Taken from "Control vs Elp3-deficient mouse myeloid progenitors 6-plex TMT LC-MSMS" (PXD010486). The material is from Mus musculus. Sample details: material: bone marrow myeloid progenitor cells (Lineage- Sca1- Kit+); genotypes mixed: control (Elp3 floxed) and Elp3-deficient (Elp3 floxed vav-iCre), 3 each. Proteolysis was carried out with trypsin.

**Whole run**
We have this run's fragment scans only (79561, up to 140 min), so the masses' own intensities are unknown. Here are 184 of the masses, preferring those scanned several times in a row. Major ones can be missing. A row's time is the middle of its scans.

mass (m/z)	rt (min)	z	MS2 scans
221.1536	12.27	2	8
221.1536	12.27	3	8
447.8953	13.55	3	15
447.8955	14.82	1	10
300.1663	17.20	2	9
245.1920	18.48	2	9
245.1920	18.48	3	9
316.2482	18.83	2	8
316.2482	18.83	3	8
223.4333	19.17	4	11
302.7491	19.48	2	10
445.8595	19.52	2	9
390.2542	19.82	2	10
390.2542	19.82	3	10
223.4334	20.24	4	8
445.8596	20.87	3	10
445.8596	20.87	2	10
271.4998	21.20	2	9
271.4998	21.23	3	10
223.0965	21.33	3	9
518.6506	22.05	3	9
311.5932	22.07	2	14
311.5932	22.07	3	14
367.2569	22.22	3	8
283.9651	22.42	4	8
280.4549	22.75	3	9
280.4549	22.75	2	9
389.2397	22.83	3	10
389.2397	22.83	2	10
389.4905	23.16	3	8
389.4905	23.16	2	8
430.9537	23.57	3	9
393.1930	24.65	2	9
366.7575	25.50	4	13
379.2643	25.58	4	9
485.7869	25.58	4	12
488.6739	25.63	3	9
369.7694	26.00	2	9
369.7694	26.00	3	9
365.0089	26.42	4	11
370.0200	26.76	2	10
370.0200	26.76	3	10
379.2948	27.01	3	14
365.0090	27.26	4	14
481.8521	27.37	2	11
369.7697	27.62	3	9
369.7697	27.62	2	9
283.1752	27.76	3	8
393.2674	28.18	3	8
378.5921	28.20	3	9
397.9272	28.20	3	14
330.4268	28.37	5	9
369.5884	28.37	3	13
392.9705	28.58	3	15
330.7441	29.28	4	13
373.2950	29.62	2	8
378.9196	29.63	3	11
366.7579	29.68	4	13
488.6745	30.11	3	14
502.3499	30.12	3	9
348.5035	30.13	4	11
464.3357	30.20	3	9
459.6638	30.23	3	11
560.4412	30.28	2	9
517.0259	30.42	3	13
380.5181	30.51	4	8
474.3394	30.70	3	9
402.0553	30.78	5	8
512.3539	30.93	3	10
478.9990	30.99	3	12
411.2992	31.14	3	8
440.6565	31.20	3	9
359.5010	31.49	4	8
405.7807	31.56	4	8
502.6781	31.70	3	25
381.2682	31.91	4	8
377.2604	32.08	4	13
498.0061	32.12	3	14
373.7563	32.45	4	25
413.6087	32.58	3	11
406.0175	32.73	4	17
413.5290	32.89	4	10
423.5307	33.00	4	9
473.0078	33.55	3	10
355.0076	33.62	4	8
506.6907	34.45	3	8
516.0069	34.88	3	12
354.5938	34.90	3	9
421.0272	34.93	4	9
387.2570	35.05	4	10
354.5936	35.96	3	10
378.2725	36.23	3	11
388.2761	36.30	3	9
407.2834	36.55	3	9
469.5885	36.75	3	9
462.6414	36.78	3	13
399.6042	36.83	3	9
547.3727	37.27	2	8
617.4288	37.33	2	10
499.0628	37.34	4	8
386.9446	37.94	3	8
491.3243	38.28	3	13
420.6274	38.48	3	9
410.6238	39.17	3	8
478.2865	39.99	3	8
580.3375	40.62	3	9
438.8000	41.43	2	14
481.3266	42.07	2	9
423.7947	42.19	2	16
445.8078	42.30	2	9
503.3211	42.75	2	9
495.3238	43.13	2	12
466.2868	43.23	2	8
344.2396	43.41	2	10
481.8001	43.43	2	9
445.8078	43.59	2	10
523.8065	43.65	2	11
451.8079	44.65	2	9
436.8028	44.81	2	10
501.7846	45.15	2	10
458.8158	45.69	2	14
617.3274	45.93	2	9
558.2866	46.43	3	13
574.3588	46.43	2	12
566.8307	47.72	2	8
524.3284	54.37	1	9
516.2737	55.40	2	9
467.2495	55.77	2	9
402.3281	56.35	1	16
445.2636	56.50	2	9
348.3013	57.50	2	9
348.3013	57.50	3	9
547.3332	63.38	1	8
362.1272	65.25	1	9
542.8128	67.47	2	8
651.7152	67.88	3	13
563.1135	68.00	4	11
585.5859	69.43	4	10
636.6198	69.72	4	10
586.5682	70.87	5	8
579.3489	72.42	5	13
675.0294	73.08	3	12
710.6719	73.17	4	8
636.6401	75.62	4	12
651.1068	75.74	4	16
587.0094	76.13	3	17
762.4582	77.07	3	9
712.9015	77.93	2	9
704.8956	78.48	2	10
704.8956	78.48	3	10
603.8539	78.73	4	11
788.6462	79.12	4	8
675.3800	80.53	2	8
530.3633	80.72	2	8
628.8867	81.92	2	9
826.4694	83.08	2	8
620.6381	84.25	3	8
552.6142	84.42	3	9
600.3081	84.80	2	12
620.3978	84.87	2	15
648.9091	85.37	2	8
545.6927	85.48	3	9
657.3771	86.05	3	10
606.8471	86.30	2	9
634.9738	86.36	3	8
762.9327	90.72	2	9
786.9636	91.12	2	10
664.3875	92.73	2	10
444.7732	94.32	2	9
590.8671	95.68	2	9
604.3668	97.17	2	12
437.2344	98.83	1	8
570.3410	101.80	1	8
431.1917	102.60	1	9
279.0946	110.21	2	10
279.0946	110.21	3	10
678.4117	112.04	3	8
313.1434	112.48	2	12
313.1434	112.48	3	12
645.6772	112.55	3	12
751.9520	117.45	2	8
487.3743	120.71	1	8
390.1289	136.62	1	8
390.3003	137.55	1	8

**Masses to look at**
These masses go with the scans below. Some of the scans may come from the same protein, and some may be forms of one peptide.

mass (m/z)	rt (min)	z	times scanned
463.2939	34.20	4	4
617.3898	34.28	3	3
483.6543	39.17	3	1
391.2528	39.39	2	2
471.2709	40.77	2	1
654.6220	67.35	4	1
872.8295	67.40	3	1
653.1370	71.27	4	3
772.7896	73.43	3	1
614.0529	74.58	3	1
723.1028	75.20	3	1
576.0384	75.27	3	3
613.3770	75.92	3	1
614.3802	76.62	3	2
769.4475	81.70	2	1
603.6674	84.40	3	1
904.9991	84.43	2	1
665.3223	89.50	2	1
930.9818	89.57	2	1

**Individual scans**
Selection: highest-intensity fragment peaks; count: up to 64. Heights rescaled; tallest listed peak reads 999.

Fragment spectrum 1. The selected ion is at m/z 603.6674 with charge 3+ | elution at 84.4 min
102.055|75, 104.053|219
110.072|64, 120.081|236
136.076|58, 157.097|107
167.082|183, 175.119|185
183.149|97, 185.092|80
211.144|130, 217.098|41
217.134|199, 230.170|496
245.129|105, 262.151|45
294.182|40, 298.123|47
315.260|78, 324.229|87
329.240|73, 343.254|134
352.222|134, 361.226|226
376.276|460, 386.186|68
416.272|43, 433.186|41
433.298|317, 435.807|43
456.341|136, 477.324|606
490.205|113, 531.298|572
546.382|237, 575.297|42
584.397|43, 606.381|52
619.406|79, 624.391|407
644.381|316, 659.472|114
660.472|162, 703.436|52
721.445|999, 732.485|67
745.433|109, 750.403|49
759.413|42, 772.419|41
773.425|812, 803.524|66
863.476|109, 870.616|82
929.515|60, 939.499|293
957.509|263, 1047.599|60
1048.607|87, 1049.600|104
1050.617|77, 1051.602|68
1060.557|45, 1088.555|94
Shortlist:
- [TMT6plex]-VSDIEPSMPFTK[TMT6plex] | 99%
Annotation: 102.055 [imm. E] | 104.053 [imm. M] | 120.081 [imm. F] | 157.097 [internal PS-28] | 167.082 [internal PS-18] | 185.092 [internal PS] | 217.134 [internal PF-28] | 230.170 [cleaved tag] | 245.129 [internal PF] | 329.240 [b1] | 352.222 [y4-18^2] | 361.226 [y4^2] | 376.276 [y1] | 416.272 [b2] | 477.324 [y2] | 531.298 [b3] | 606.381 [y3-18] | 624.391 [y3] | 644.381 [b4] | 703.436 [y4-18] | 721.445 [y4] | 745.433 [a5] | 773.425 [b5] | 929.515 [a7] | 957.509 [b7] | 1060.557 [a8] | 1088.555 [b8]

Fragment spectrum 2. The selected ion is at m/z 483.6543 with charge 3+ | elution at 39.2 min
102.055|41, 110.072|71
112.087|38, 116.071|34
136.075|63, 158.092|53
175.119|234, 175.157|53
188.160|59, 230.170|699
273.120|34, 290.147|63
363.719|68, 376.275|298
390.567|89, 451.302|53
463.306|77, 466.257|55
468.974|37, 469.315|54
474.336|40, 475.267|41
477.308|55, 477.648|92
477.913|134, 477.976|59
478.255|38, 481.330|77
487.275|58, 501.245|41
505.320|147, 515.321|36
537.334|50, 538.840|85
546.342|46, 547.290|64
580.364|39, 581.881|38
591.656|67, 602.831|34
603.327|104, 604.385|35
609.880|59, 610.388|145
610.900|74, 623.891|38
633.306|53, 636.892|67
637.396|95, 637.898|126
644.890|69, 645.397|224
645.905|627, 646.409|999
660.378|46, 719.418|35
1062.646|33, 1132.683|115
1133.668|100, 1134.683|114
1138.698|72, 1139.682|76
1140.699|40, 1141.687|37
Shortlist:
- [TMT6plex]-GSQTIK[TMT6plex]K[TMT6plex] | 85%
Annotation: 230.170 [cleaved tag] | 376.275 [y1] | 474.336 [y4^2] | 477.648 [precursor-18^3] | 477.976 [precursor-17^3] | 537.334 [b6^2] | 581.881 [y6^2] | 603.327 [b4]

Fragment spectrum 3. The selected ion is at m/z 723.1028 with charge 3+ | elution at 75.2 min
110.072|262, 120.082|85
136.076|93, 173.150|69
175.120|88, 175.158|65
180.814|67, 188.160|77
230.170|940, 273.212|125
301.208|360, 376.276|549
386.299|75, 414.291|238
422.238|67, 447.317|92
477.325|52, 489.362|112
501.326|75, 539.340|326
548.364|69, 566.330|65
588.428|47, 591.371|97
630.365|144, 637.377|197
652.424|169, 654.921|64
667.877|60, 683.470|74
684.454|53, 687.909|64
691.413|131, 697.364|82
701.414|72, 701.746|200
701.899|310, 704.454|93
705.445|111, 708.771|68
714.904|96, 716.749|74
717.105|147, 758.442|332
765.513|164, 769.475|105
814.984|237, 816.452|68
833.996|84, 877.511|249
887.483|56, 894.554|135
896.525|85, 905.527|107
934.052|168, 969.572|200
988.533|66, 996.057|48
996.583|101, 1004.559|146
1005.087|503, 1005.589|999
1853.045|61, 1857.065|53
Shortlist:
- [TMT6plex]-AISEQTGK[TMT6plex]ELLYK[TMT6plex] | 99%
Annotation: 136.076 [imm. Y] | 230.170 [cleaved tag] | 273.212 [a1] | 301.208 [b1] | 376.276 [y1] | 386.299 [a2] | 414.291 [b2] | 501.326 [b3] | 539.340 [y2] | 630.365 [b4] | 637.377 [b8^2] | 652.424 [y3] | 654.921 [y7^2] | 701.899 [b9^2] | 705.445 [y8^2] | 717.105 [precursor-18^3] | 758.442 [b10^2] | 765.513 [y4] | 769.475 [y9^2] | 814.984 [b11^2] | 833.996 [y10^2] | 877.511 [y11^2] | 894.554 [y5] | 896.525 [b12^2] | 934.052 [y12^2]

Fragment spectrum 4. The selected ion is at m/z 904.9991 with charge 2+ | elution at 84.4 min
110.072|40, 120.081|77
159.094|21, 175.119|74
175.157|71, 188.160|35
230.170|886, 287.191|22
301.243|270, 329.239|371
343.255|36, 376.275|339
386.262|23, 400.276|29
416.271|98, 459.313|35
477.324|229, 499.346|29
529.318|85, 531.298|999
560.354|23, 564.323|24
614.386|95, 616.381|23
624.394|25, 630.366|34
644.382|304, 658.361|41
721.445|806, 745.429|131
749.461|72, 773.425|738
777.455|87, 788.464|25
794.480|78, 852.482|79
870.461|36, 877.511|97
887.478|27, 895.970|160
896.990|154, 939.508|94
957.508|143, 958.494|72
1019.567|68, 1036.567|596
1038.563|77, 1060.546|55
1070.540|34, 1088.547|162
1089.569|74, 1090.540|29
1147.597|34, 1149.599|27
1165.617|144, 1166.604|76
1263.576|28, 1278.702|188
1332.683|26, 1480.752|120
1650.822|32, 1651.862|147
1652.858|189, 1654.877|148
The same neutral mass as scan 1, at another charge and at about the same time. The peaks in common include scan 1's b4, b5, b7, b8, y1, y2, y3 and y4.
Shortlist:
- [TMT6plex]-VSDIEPSMPFTK[TMT6plex] | 99%
Annotation: 120.081 [imm. F] | 230.170 [cleaved tag] | 301.243 [a1] | 329.239 [b1] | 376.275 [y1] | 416.271 [b2] | 459.313 [y2-18] | 477.324 [y2] | 531.298 [b3] | 624.394 [y3] | 644.382 [b4] | 721.445 [y4] | 745.429 [a5] | 773.425 [b5] | 852.482 [y5] | 939.508 [y6] | 957.508 [b7] | 1036.567 [y7] | 1070.540 [b8-18] | 1088.547 [b8] | 1147.597 [y8-18] | 1165.617 [y8] | 1278.702 [y9] | 1332.683 [b10] | 1480.752 [y11]

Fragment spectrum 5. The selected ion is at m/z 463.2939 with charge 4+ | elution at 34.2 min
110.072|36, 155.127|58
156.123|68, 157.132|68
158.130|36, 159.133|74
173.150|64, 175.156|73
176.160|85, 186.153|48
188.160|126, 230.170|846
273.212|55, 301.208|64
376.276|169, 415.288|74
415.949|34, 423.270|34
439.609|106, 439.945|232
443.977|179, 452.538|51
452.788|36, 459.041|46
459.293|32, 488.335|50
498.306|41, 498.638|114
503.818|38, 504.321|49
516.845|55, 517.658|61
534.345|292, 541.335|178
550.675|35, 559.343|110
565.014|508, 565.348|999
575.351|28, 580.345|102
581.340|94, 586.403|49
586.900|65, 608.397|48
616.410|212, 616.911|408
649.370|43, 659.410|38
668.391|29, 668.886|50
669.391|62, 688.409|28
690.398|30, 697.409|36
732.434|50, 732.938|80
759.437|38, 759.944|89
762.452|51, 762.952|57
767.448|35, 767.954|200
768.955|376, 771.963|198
Shortlist:
- [TMT6plex]-AGK[TMT6plex]EK[TMT6plex]DGTK[TMT6plex] | 90%
Annotation: 230.170 [cleaved tag] | 273.212 [a1] | 301.208 [b1] | 376.276 [y1] | 439.609 [b6^3] | 459.041 [precursor-17^4] | 459.293 [precursor-17^4 iso1] | 503.818 [y5^2] | 534.345 [y3] | 649.370 [y4]

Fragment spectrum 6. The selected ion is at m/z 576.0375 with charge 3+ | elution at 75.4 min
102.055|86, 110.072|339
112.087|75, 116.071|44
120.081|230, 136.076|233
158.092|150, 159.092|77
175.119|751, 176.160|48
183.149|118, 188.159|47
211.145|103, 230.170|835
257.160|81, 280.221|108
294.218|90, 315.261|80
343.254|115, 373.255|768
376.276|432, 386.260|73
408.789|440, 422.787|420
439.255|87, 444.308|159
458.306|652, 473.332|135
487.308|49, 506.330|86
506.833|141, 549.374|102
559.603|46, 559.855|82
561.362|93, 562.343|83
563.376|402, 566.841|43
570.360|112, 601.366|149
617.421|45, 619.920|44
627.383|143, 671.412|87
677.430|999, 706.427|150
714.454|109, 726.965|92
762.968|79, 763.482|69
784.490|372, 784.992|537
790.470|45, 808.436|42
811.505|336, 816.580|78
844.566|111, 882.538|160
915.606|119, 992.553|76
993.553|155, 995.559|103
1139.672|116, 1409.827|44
Shortlist:
- [TMT6plex]-K[TMT6plex]TGVAPIIDVVR | 99%
Annotation: 112.087 [imm. R-17] | 158.092 [y1-17] | 175.119 [y1] | 183.149 [internal PI-28] | 211.145 [internal PI] | 230.170 [cleaved tag] | 257.160 [y2-17] | 294.218 [b1^2] | 373.255 [y3] | 422.787 [b4^2] | 439.255 [internal PIID] | 458.306 [b5^2] | 506.833 [b6^2] | 563.376 [b7^2] | 570.360 [precursor-17^3] | 601.366 [y5] | 619.920 [b8^2] | 677.430 [b9^2] | 714.454 [y6] | 726.965 [b10^2] | 811.505 [y7] | 844.566 [b4] | 882.538 [y8] | 915.606 [b5] | 1139.672 [y11]

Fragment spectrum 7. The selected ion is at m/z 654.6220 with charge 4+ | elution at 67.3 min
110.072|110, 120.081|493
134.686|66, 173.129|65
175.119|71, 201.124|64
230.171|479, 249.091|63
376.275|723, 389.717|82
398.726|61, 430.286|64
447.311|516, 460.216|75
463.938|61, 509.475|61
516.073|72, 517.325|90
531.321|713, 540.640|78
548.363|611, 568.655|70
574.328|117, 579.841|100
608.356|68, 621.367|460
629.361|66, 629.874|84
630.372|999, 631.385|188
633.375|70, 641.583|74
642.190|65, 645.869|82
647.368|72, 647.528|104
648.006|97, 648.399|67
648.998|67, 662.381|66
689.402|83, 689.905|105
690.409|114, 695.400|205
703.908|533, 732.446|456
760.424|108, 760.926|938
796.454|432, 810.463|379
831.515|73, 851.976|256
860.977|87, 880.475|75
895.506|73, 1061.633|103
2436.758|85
Shortlist:
- [TMT6plex]-TK[TMT6plex]STGGAPTFNVTVTM[Oxidation]TAK[TMT6plex] | 99%
Annotation: 120.081 [imm. F] | 173.129 [internal VT-28] | 201.124 [internal VT] | 230.171 [cleaved tag] | 249.091 [internal TM[Oxidation]] | 376.275 [y1] | 389.717 [y5-18^2] | 398.726 [y5^2] | 430.286 [y2-17] | 447.311 [y2] | 460.216 [internal PTFN] | 531.321 [b7^2] | 548.363 [y3] | 579.841 [b8^2] | 621.367 [b9-18^2] | 630.372 [b9^2] | 695.400 [y4] | 703.908 [b10^2] | 732.446 [y5-64] | 760.926 [b11^2] | 796.454 [y5] | 810.463 [b12^2] | 831.515 [y6-64] | 851.976 [b13-18^2] | 860.977 [b13^2] | 895.506 [y6] | 1061.633 [b7]

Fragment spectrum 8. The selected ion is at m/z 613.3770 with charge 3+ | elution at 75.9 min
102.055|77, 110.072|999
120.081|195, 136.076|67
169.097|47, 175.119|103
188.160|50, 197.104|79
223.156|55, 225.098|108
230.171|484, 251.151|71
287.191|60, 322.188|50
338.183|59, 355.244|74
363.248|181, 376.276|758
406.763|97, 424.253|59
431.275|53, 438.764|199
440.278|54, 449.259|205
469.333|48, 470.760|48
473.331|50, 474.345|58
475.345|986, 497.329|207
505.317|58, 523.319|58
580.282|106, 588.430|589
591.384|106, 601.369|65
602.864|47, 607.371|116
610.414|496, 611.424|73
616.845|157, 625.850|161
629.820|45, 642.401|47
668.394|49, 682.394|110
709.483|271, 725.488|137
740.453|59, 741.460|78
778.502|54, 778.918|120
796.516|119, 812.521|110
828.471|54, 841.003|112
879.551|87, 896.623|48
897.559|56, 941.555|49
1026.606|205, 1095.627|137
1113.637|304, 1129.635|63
Shortlist:
- [TMT6plex]-GPLLVSTESHLVK[TMT6plex] | 99%
Annotation: 102.055 [imm. E] | 110.072 [imm. H] | 197.104 [internal SH-28] | 223.156 [internal HL-28] | 225.098 [internal SH] | 230.171 [cleaved tag] | 251.151 [internal HL] | 287.191 [b1] | 338.183 [internal SHL] | 363.248 [y4^2] | 376.276 [y1] | 406.763 [y5^2] | 469.333 [a3] | 475.345 [y2] | 497.329 [b3] | 588.430 [y3] | 607.371 [precursor-18^3] | 610.414 [b4] | 616.845 [b10-18^2] | 625.850 [b10^2] | 682.394 [b11^2] | 709.483 [b5] | 725.488 [y4] | 778.502 [b6-18] | 796.516 [b6] | 812.521 [y5] | 879.551 [b7-18] | 897.559 [b7] | 941.555 [y6] | 1026.606 [b8] | 1095.627 [b9-18] | 1113.637 [b9] | 1129.635 [y8]

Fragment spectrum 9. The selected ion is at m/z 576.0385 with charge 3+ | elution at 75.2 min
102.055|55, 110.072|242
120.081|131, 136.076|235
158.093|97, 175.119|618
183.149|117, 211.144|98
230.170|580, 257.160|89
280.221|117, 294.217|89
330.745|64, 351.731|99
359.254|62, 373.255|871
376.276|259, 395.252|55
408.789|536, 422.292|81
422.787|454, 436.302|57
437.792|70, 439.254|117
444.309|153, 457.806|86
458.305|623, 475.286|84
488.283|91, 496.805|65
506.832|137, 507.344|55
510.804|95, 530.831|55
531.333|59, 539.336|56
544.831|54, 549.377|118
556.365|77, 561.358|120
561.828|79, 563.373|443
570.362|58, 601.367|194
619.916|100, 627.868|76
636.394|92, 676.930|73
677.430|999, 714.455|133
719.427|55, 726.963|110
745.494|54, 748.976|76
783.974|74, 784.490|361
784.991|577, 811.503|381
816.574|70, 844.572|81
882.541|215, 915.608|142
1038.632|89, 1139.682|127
The same precursor as scan 6 and at about the same time. The peaks in common include scan 6's b10^2, y1, y3, y5, y6, y7, y8 and y11.
Shortlist:
- [TMT6plex]-K[TMT6plex]TGVAPIIDVVR | 99%
Annotation: 158.093 [y1-17] | 175.119 [y1] | 183.149 [internal PI-28] | 211.144 [internal PI] | 230.170 [cleaved tag] | 257.160 [y2-17] | 294.217 [b1^2] | 373.255 [y3] | 422.787 [b4^2] | 439.254 [internal PIID] | 458.305 [b5^2] | 488.283 [y4] | 506.832 [b6^2] | 561.828 [y11-17^2] | 563.373 [b7^2] | 570.362 [precursor-17^3] | 601.367 [y5] | 619.916 [b8^2] | 677.430 [b9^2] | 714.455 [y6] | 726.963 [b10^2] | 745.494 [b3] | 811.503 [y7] | 816.574 [a4] | 844.572 [b4] | 882.541 [y8] | 915.608 [b5] | 1038.632 [y10] | 1139.682 [y11]

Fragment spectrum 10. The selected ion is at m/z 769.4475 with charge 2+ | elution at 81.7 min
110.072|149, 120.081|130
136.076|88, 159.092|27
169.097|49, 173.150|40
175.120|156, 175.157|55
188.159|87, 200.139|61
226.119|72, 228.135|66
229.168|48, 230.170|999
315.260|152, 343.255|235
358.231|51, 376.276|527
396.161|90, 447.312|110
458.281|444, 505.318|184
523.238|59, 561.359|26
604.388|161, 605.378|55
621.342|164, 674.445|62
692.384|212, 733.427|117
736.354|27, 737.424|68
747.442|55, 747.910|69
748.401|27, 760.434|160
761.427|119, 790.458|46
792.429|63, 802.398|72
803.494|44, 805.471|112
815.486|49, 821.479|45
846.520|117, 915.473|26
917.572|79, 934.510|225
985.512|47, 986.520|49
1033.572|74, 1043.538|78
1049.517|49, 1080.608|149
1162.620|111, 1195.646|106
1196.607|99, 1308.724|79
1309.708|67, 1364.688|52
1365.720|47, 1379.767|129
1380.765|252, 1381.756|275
Shortlist:
- [TMT6plex]-LDYALEVEK[TMT6plex] | 99%
Annotation: 136.076 [imm. Y] | 230.170 [cleaved tag] | 315.260 [a1] | 343.255 [b1] | 376.276 [y1] | 458.281 [b2] | 505.318 [y2] | 604.388 [y3] | 621.342 [b3] | 692.384 [b4] | 733.427 [y4] | 760.434 [precursor-18^2] | 805.471 [b5] | 846.520 [y5] | 934.510 [b6] | 1033.572 [b7] | 1080.608 [y7] | 1162.620 [b8] | 1195.646 [y8]

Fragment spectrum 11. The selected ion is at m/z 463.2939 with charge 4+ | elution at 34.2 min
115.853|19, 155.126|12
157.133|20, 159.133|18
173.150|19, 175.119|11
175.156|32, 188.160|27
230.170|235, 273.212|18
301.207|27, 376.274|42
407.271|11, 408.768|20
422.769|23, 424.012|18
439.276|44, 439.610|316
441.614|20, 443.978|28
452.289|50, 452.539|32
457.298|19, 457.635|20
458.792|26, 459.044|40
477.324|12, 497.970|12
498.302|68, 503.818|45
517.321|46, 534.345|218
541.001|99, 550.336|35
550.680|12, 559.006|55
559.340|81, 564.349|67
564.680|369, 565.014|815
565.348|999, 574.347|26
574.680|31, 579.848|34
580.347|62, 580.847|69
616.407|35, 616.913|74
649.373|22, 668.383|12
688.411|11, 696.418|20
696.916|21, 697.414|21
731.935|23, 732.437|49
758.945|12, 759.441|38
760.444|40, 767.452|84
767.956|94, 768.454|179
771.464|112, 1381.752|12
The same precursor as scan 5 and at about the same time. The peaks in common include scan 5's b1, b6^3, y1, y3, y4 and y5^2.
Shortlist:
- [TMT6plex]-AGK[TMT6plex]EK[TMT6plex]DGTK[TMT6plex] | 99%
Annotation: 230.170 [cleaved tag] | 273.212 [a1] | 301.207 [b1] | 376.274 [y1] | 422.769 [b4^2] | 439.610 [b6^3] | 458.792 [precursor-18^4] | 459.044 [precursor-18^4 iso1] | 477.324 [y2] | 503.818 [y5^2] | 517.321 [y8^3] | 534.345 [y3] | 559.340 [y6-18^2] | 649.373 [y4]

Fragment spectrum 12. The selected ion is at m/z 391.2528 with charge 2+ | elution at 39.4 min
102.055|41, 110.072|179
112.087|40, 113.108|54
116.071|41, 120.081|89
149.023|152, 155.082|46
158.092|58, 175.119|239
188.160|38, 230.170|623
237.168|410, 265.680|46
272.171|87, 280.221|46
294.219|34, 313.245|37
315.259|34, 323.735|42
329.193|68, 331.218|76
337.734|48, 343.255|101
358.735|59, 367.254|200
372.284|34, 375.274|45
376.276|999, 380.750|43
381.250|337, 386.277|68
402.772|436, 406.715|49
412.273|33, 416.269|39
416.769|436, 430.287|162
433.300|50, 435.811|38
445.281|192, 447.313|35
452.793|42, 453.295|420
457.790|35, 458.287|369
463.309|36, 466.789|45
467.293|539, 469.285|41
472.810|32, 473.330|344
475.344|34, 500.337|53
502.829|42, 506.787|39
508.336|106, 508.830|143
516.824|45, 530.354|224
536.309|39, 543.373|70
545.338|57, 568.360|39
Shortlist: no reliable match

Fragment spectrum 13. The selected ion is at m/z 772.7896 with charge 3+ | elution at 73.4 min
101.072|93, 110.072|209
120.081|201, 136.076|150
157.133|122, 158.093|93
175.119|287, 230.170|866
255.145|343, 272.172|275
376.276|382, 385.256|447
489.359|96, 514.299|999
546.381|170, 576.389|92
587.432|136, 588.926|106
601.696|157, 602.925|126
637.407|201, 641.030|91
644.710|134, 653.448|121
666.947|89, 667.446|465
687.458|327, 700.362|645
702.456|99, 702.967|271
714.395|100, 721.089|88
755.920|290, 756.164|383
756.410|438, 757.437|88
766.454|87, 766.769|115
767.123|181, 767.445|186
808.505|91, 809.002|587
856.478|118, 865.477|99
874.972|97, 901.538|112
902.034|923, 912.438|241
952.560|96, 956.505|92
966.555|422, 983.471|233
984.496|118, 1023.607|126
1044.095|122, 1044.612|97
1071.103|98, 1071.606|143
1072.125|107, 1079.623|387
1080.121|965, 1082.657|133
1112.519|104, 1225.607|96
Shortlist:
- [TMT6plex]-K[TMT6plex]FK[TMT6plex]LEAPDADELPR | 99%
Annotation: 120.081 [imm. F] | 158.093 [y1-17] | 175.119 [y1] | 230.170 [cleaved tag] | 255.145 [y2-17] | 272.172 [y2] | 385.256 [y3] | 514.299 [y4] | 546.381 [b3^2] | 587.432 [b1] | 602.925 [b4^2] | 667.446 [b5^2] | 700.362 [y6] | 702.967 [b6^2] | 767.123 [precursor-17^3] | 809.002 [b8^2] | 865.477 [y13^2] | 902.034 [b10^2] | 912.438 [y8] | 966.555 [b11^2] | 983.471 [y9] | 1112.519 [y10] | 1225.607 [y11]

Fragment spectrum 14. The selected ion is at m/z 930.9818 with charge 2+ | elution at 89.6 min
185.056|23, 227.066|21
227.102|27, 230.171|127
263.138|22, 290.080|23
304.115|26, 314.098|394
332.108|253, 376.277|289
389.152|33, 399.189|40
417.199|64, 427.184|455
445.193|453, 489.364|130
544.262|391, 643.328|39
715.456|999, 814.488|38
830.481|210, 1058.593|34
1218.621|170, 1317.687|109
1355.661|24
Shortlist:
- [Acetyl]-SDSLVVC[Carbamidomethyl]EVDPELK[TMT6plex] | 99%
Annotation: 227.066 [b2-18] | 227.102 [internal PE] | 230.171 [cleaved tag] | 290.080 [internal C[Carbamidomethyl]E] | 304.115 [a3] | 314.098 [b3-18] | 332.108 [b3] | 376.277 [y1] | 389.152 [internal VC[Carbamidomethyl]E] | 417.199 [a4] | 427.184 [b4-18] | 445.193 [b4] | 489.364 [y2] | 544.262 [b5] | 643.328 [b6] | 715.456 [y4] | 830.481 [y5] | 1058.593 [y7] | 1218.621 [y8] | 1317.687 [y9]

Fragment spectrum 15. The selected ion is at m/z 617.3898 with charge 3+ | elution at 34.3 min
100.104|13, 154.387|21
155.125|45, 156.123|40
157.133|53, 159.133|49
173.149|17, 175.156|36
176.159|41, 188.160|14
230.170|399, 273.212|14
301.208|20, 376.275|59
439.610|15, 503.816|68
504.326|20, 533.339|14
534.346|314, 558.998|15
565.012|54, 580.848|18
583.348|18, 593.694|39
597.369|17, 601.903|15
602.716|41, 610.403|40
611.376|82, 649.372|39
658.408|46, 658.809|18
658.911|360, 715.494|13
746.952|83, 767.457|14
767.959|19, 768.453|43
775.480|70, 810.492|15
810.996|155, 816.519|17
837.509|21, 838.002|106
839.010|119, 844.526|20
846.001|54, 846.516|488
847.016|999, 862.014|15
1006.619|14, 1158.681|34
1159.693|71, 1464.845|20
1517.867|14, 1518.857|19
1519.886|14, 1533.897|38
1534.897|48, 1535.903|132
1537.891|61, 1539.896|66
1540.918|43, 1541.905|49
Same neutral mass as scan 5, at another charge and at about the same time. Recurring here: scan 5's b1, y1, y3, y4 and y5^2.
Shortlist:
- [TMT6plex]-AGK[TMT6plex]EK[TMT6plex]DGTK[TMT6plex] | 99%
Annotation: 230.170 [cleaved tag] | 273.212 [a1] | 301.208 [b1] | 376.275 [y1] | 503.816 [y5^2] | 534.346 [y3] | 611.376 [precursor-18^3] | 649.372 [y4] | 658.911 [b6^2] | 715.494 [b3] | 775.480 [y8^2] | 844.526 [b4] | 1006.619 [y5]

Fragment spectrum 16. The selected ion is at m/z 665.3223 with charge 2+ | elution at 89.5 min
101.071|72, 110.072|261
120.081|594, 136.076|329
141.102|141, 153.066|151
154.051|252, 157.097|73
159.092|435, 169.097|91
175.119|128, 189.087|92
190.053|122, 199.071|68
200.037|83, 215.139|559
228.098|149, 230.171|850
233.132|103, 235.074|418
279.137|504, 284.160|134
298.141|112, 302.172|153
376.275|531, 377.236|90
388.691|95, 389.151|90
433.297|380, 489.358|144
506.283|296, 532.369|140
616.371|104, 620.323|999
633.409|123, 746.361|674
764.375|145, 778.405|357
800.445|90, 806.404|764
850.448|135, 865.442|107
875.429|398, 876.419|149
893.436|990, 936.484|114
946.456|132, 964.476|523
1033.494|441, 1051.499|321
Shortlist:
- [TMT6plex]-FENWSASM[Oxidation]I | 99%
Annotation: 120.081 [imm. F] | 159.092 [imm. W] | 215.139 [y2-64] | 230.171 [cleaved tag] | 235.074 [internal SM[Oxidation]] | 279.137 [y2] | 302.172 [y3-64] | 377.236 [b1] | 506.283 [b2] | 620.323 [b3] | 778.405 [a4] | 806.404 [b4] | 865.442 [a5] | 875.429 [b5-18] | 876.419 [b5-17] | 893.436 [b5] | 936.484 [a6] | 946.456 [b6-18] | 964.476 [b6] | 1033.494 [b7-18] | 1051.499 [b7]

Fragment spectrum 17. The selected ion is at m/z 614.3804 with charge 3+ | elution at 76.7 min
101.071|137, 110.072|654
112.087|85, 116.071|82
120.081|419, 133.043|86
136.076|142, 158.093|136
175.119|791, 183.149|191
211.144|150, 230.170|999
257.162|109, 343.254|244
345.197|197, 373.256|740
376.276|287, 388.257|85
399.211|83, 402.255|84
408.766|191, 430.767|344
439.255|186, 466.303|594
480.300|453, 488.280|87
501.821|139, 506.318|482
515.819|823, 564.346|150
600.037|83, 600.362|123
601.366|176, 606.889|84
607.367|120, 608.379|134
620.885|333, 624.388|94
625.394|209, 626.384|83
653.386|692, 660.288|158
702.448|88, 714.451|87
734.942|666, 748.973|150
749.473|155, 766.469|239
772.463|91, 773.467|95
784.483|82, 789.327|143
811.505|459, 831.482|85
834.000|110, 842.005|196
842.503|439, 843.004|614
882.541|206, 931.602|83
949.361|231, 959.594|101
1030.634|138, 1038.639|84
Against scan 9, the neutral mass is about 115.03 Da heavier. Shared peaks include that scan's y1, y3, y4, y5, y6, y7, y8 and y10. Moved by the same mass, divided by the ion's charge: that scan's b4 to 959.594 (b5 here), b4^2 to 480.300 (b5^2 here), b5 to 1030.634 (b6 here), b5^2 to 515.819 (b6^2 here), b6^2 to 564.346 (b7^2 here).
Shortlist:
- [TMT6plex]-N[Deamidated]K[TMT6plex]TGVAPIIDVVR | 99%
Annotation: 112.087 [imm. R-17] | 158.093 [y1-17] | 175.119 [y1] | 183.149 [internal PI-28] | 211.144 [internal PI] | 230.170 [cleaved tag] | 257.162 [y2-17] | 345.197 [b1] | 373.256 [y3] | 402.255 [b3^2] | 430.767 [b4^2] | 439.255 [internal PIID] | 480.300 [b5^2] | 488.280 [y4] | 515.819 [b6^2] | 564.346 [b7^2] | 601.366 [y5] | 608.379 [precursor-18^3] | 620.885 [b8^2] | 702.448 [b2] | 714.451 [y6] | 734.942 [b10^2] | 748.973 [y12^2] | 749.473 [y12^2 iso1] | 784.483 [b11^2] | 811.505 [y7] | 882.541 [y8] | 931.602 [a5] | 959.594 [b5] | 1030.634 [b6] | 1038.639 [y10]

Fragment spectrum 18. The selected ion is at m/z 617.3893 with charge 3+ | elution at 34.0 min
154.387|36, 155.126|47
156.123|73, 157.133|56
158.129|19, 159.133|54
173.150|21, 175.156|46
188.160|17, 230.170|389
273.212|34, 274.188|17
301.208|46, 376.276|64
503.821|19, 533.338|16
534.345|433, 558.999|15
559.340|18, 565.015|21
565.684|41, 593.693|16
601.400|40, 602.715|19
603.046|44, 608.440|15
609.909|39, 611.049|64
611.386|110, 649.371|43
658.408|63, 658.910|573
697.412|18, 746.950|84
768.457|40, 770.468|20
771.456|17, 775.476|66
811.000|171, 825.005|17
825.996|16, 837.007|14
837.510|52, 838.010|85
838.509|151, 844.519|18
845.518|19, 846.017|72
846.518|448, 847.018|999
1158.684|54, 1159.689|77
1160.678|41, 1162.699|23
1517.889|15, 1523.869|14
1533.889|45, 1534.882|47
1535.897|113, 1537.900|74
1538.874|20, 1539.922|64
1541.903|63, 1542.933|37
Same neutral mass as scan 5, in a different charge state and at about the same time. Recurring here: that scan's b1, y1, y3, y4 and y5^2.
Shortlist:
- [TMT6plex]-AGK[TMT6plex]EK[TMT6plex]DGTK[TMT6plex] | 98%
Annotation: 230.170 [cleaved tag] | 273.212 [a1] | 301.208 [b1] | 376.276 [y1] | 503.821 [y5^2] | 534.345 [y3] | 559.340 [y6-18^2] | 601.400 [b5^2] | 611.386 [precursor-18^3] | 649.371 [y4] | 658.910 [b6^2] | 775.476 [y8^2] | 844.519 [b4] | 845.518 [b4 iso1]

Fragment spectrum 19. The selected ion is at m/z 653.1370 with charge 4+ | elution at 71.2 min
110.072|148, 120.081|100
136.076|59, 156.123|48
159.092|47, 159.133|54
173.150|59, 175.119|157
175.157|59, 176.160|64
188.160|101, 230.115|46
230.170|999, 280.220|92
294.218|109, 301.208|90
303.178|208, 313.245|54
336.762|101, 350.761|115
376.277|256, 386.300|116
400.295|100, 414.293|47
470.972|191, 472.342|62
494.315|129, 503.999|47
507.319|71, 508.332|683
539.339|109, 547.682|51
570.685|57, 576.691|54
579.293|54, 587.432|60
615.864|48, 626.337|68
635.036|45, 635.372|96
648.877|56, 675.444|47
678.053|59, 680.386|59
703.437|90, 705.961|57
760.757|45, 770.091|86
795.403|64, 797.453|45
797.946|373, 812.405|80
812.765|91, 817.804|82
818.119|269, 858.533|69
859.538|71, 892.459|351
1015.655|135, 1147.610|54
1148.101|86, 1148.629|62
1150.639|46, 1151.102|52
Shortlist:
- [TMT6plex]-K[TMT6plex]LVTDPTFK[TMT6plex]PC[Carbamidomethyl]QMK[TMT6plex] | 99%
Annotation: 120.081 [imm. F] | 230.170 [cleaved tag] | 294.218 [b1^2] | 350.761 [b2^2] | 376.277 [y1] | 400.295 [b3^2] | 507.319 [y2] | 508.332 [b5^2] | 587.432 [b1] | 635.372 [y3] | 648.877 [precursor-17^4] | 703.437 [internal PTFK[TMT6plex]] | 795.403 [y4] | 797.946 [y9^2] | 859.538 [b9^2] | 892.459 [y5] | 1015.655 [b5]

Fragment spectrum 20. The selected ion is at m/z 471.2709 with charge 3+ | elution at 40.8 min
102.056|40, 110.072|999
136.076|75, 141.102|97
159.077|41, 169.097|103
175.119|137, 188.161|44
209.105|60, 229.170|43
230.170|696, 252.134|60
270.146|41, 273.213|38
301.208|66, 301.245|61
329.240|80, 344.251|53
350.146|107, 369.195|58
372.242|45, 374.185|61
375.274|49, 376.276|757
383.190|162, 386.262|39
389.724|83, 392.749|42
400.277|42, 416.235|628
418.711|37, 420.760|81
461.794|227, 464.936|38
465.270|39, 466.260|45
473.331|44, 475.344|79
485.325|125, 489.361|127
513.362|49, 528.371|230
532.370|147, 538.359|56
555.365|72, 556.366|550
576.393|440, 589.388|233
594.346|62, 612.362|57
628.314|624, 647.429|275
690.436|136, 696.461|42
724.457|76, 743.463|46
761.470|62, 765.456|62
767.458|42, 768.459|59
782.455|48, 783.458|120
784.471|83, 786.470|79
Shortlist:
- [TMT6plex]-ADPDHASLK[TMT6plex] | 99%
Annotation: 110.072 [imm. H] | 159.077 [internal AS] | 209.105 [internal HA] | 230.170 [cleaved tag] | 273.213 [a1] | 301.208 [b1] | 350.146 [internal PDH] | 374.185 [b5-18^2] | 376.276 [y1] | 383.190 [b5^2] | 392.749 [y5^2] | 416.235 [b2] | 418.711 [b6^2] | 465.270 [precursor-18^3] | 489.361 [y2] | 576.393 [y3] | 628.314 [b4] | 647.429 [y4] | 767.458 [y5-17]

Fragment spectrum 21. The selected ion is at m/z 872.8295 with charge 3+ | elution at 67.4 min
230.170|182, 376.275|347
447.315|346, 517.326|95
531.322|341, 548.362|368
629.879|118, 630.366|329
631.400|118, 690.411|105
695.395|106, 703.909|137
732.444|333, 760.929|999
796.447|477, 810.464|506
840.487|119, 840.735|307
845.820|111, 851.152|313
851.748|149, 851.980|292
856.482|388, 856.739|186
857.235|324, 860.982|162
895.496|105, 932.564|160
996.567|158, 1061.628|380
Shortlist:
- [TMT6plex]-TK[TMT6plex]STGGAPTFNVTVTM[Oxidation]TAK[TMT6plex] as its M+1 isotope | 99%
Annotation: 230.170 [cleaved tag] | 376.275 [y1] | 447.315 [y2] | 531.322 [b7^2] | 548.362 [y3] | 630.366 [b9^2] | 631.400 [y4-64] | 695.395 [y4] | 703.909 [b10^2] | 732.444 [y5-64] | 760.929 [b11^2] | 796.447 [y5] | 810.464 [b12^2] | 851.980 [b13-18^2] | 860.982 [b13^2] | 932.564 [y7-64] | 996.567 [y7] | 1061.628 [b7]

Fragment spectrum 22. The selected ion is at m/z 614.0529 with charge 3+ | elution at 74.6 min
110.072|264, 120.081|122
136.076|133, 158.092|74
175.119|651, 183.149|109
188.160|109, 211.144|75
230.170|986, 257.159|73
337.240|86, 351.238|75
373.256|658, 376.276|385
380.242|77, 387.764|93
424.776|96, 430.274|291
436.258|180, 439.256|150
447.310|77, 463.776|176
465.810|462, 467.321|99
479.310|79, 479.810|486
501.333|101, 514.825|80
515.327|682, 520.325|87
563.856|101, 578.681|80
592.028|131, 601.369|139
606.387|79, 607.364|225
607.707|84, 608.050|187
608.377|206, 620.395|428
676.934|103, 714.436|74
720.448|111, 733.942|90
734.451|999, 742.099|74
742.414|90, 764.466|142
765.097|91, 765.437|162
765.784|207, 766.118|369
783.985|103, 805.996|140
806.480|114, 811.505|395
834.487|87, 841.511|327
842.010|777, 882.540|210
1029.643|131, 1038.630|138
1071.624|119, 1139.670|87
Against scan 17, this peptide measures about 0.98 Da lighter. Shared peaks include scan 17's y1, y3, y5, y7, y8 and y10. Shifted by that mass, divided by the ion's charge: scan 17's b4^2 to 430.274, b5^2 to 479.810, b6 to 1029.643, b6^2 to 515.327, b7^2 to 563.856.
Shortlist:
- [TMT6plex]-NK[TMT6plex]TGVAPIIDVVR | 99%
Annotation: 158.092 [y1-17] | 175.119 [y1] | 183.149 [internal PI-28] | 211.144 [internal PI] | 230.170 [cleaved tag] | 257.159 [y2-17] | 351.238 [b2^2] | 373.256 [y3] | 430.274 [b4^2] | 439.256 [internal PIID] | 479.810 [b5^2] | 515.327 [b6^2] | 563.856 [b7^2] | 601.369 [y5] | 608.050 [precursor-18^3] | 608.377 [precursor-17^3] | 620.395 [b8^2] | 676.934 [b9^2] | 734.451 [b10^2] | 783.985 [b11^2] | 811.505 [y7] | 882.540 [y8] | 1029.643 [b6] | 1038.630 [y10] | 1139.670 [y11]

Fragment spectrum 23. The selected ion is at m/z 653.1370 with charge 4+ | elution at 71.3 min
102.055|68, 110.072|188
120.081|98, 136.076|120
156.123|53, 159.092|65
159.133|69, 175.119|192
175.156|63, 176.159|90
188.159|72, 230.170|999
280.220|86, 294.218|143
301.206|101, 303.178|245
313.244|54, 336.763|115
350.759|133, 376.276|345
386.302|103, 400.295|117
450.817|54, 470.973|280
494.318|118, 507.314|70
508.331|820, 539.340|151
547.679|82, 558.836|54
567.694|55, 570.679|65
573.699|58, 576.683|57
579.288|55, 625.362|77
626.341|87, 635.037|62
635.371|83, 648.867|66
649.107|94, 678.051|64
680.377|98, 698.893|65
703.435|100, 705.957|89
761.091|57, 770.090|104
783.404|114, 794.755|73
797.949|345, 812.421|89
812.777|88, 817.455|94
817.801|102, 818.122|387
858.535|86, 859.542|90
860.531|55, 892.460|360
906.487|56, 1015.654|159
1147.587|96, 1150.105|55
The same precursor as scan 19 and at about the same time. Shared peaks include scan 19's b5, b5^2, b9^2, y1, y2, y3, y5 and y9^2.
Shortlist:
- [TMT6plex]-K[TMT6plex]LVTDPTFK[TMT6plex]PC[Carbamidomethyl]QMK[TMT6plex] | 99%
Annotation: 120.081 [imm. F] | 230.170 [cleaved tag] | 294.218 [b1^2] | 350.759 [b2^2] | 376.276 [y1] | 400.295 [b3^2] | 450.817 [b4^2] | 507.314 [y2] | 508.331 [b5^2] | 625.362 [y6^2] | 635.371 [y3] | 698.893 [y7^2] | 703.435 [internal PTFK[TMT6plex]] | 797.949 [y9^2] | 859.542 [b9^2] | 892.460 [y5] | 1015.654 [b5]

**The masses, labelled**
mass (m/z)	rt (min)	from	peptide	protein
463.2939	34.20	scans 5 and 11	[TMT6plex]-AGK[TMT6plex]EK[TMT6plex]DGTK[TMT6plex]	Cbx3
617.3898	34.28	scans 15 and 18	[TMT6plex]-AGK[TMT6plex]EK[TMT6plex]DGTK[TMT6plex]	Cbx3
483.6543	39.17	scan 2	[TMT6plex]-GSQTIK[TMT6plex]K[TMT6plex]	Itgb1
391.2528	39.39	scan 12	no label	-
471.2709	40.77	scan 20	[TMT6plex]-ADPDHASLK[TMT6plex]	Pitrm1
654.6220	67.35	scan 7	[TMT6plex]-TK[TMT6plex]STGGAPTFNVTVTM[Oxidation]TAK[TMT6plex]	Pfn1
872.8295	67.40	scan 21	[TMT6plex]-TK[TMT6plex]STGGAPTFNVTVTM[Oxidation]TAK[TMT6plex] as its M+1 isotope	Pfn1
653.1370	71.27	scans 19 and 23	[TMT6plex]-K[TMT6plex]LVTDPTFK[TMT6plex]PC[Carbamidomethyl]QMK[TMT6plex]	Pitrm1
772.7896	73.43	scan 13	[TMT6plex]-K[TMT6plex]FK[TMT6plex]LEAPDADELPR	Aco2
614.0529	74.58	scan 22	[TMT6plex]-NK[TMT6plex]TGVAPIIDVVR	Rpl27a
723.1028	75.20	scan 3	[TMT6plex]-AISEQTGK[TMT6plex]ELLYK[TMT6plex]	Acly
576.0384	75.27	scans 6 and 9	[TMT6plex]-K[TMT6plex]TGVAPIIDVVR	Rpl27a
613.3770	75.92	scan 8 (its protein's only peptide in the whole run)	[TMT6plex]-GPLLVSTESHLVK[TMT6plex]	Rrp7a (rests on one peptide)
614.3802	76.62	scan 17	[TMT6plex]-N[Deamidated]K[TMT6plex]TGVAPIIDVVR	Rpl27a
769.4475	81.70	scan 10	[TMT6plex]-LDYALEVEK[TMT6plex]	Acly
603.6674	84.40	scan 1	[TMT6plex]-VSDIEPSMPFTK[TMT6plex]	Pitrm1
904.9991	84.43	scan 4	[TMT6plex]-VSDIEPSMPFTK[TMT6plex]	Pitrm1
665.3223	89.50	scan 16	[TMT6plex]-FENWSASM[Oxidation]I	Mtco2
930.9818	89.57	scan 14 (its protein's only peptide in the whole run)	[Acetyl]-SDSLVVC[Carbamidomethyl]EVDPELK[TMT6plex]	Gmfg (rests on one peptide)

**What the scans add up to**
- Scans 1, 4, 19, 20 and 23: 3 peptides of Presequence protease, mitochondrial (Pitrm1, Q8K411). These scans cover residues 562-573, 840-853 and 875-883 of its 1036 residues.
- Scans 3 and 10: 2 peptides of ATP-citrate synthase (Acly, Q91V92). These scans cover residues 5-17 and 994-1002 of its 1091 residues.
- Scans 6, 9, 17 and 22: 2 peptides of Large ribosomal subunit protein uL15 (Rpl27a, P14115). These scans cover residues 93-105 of its 148 residues.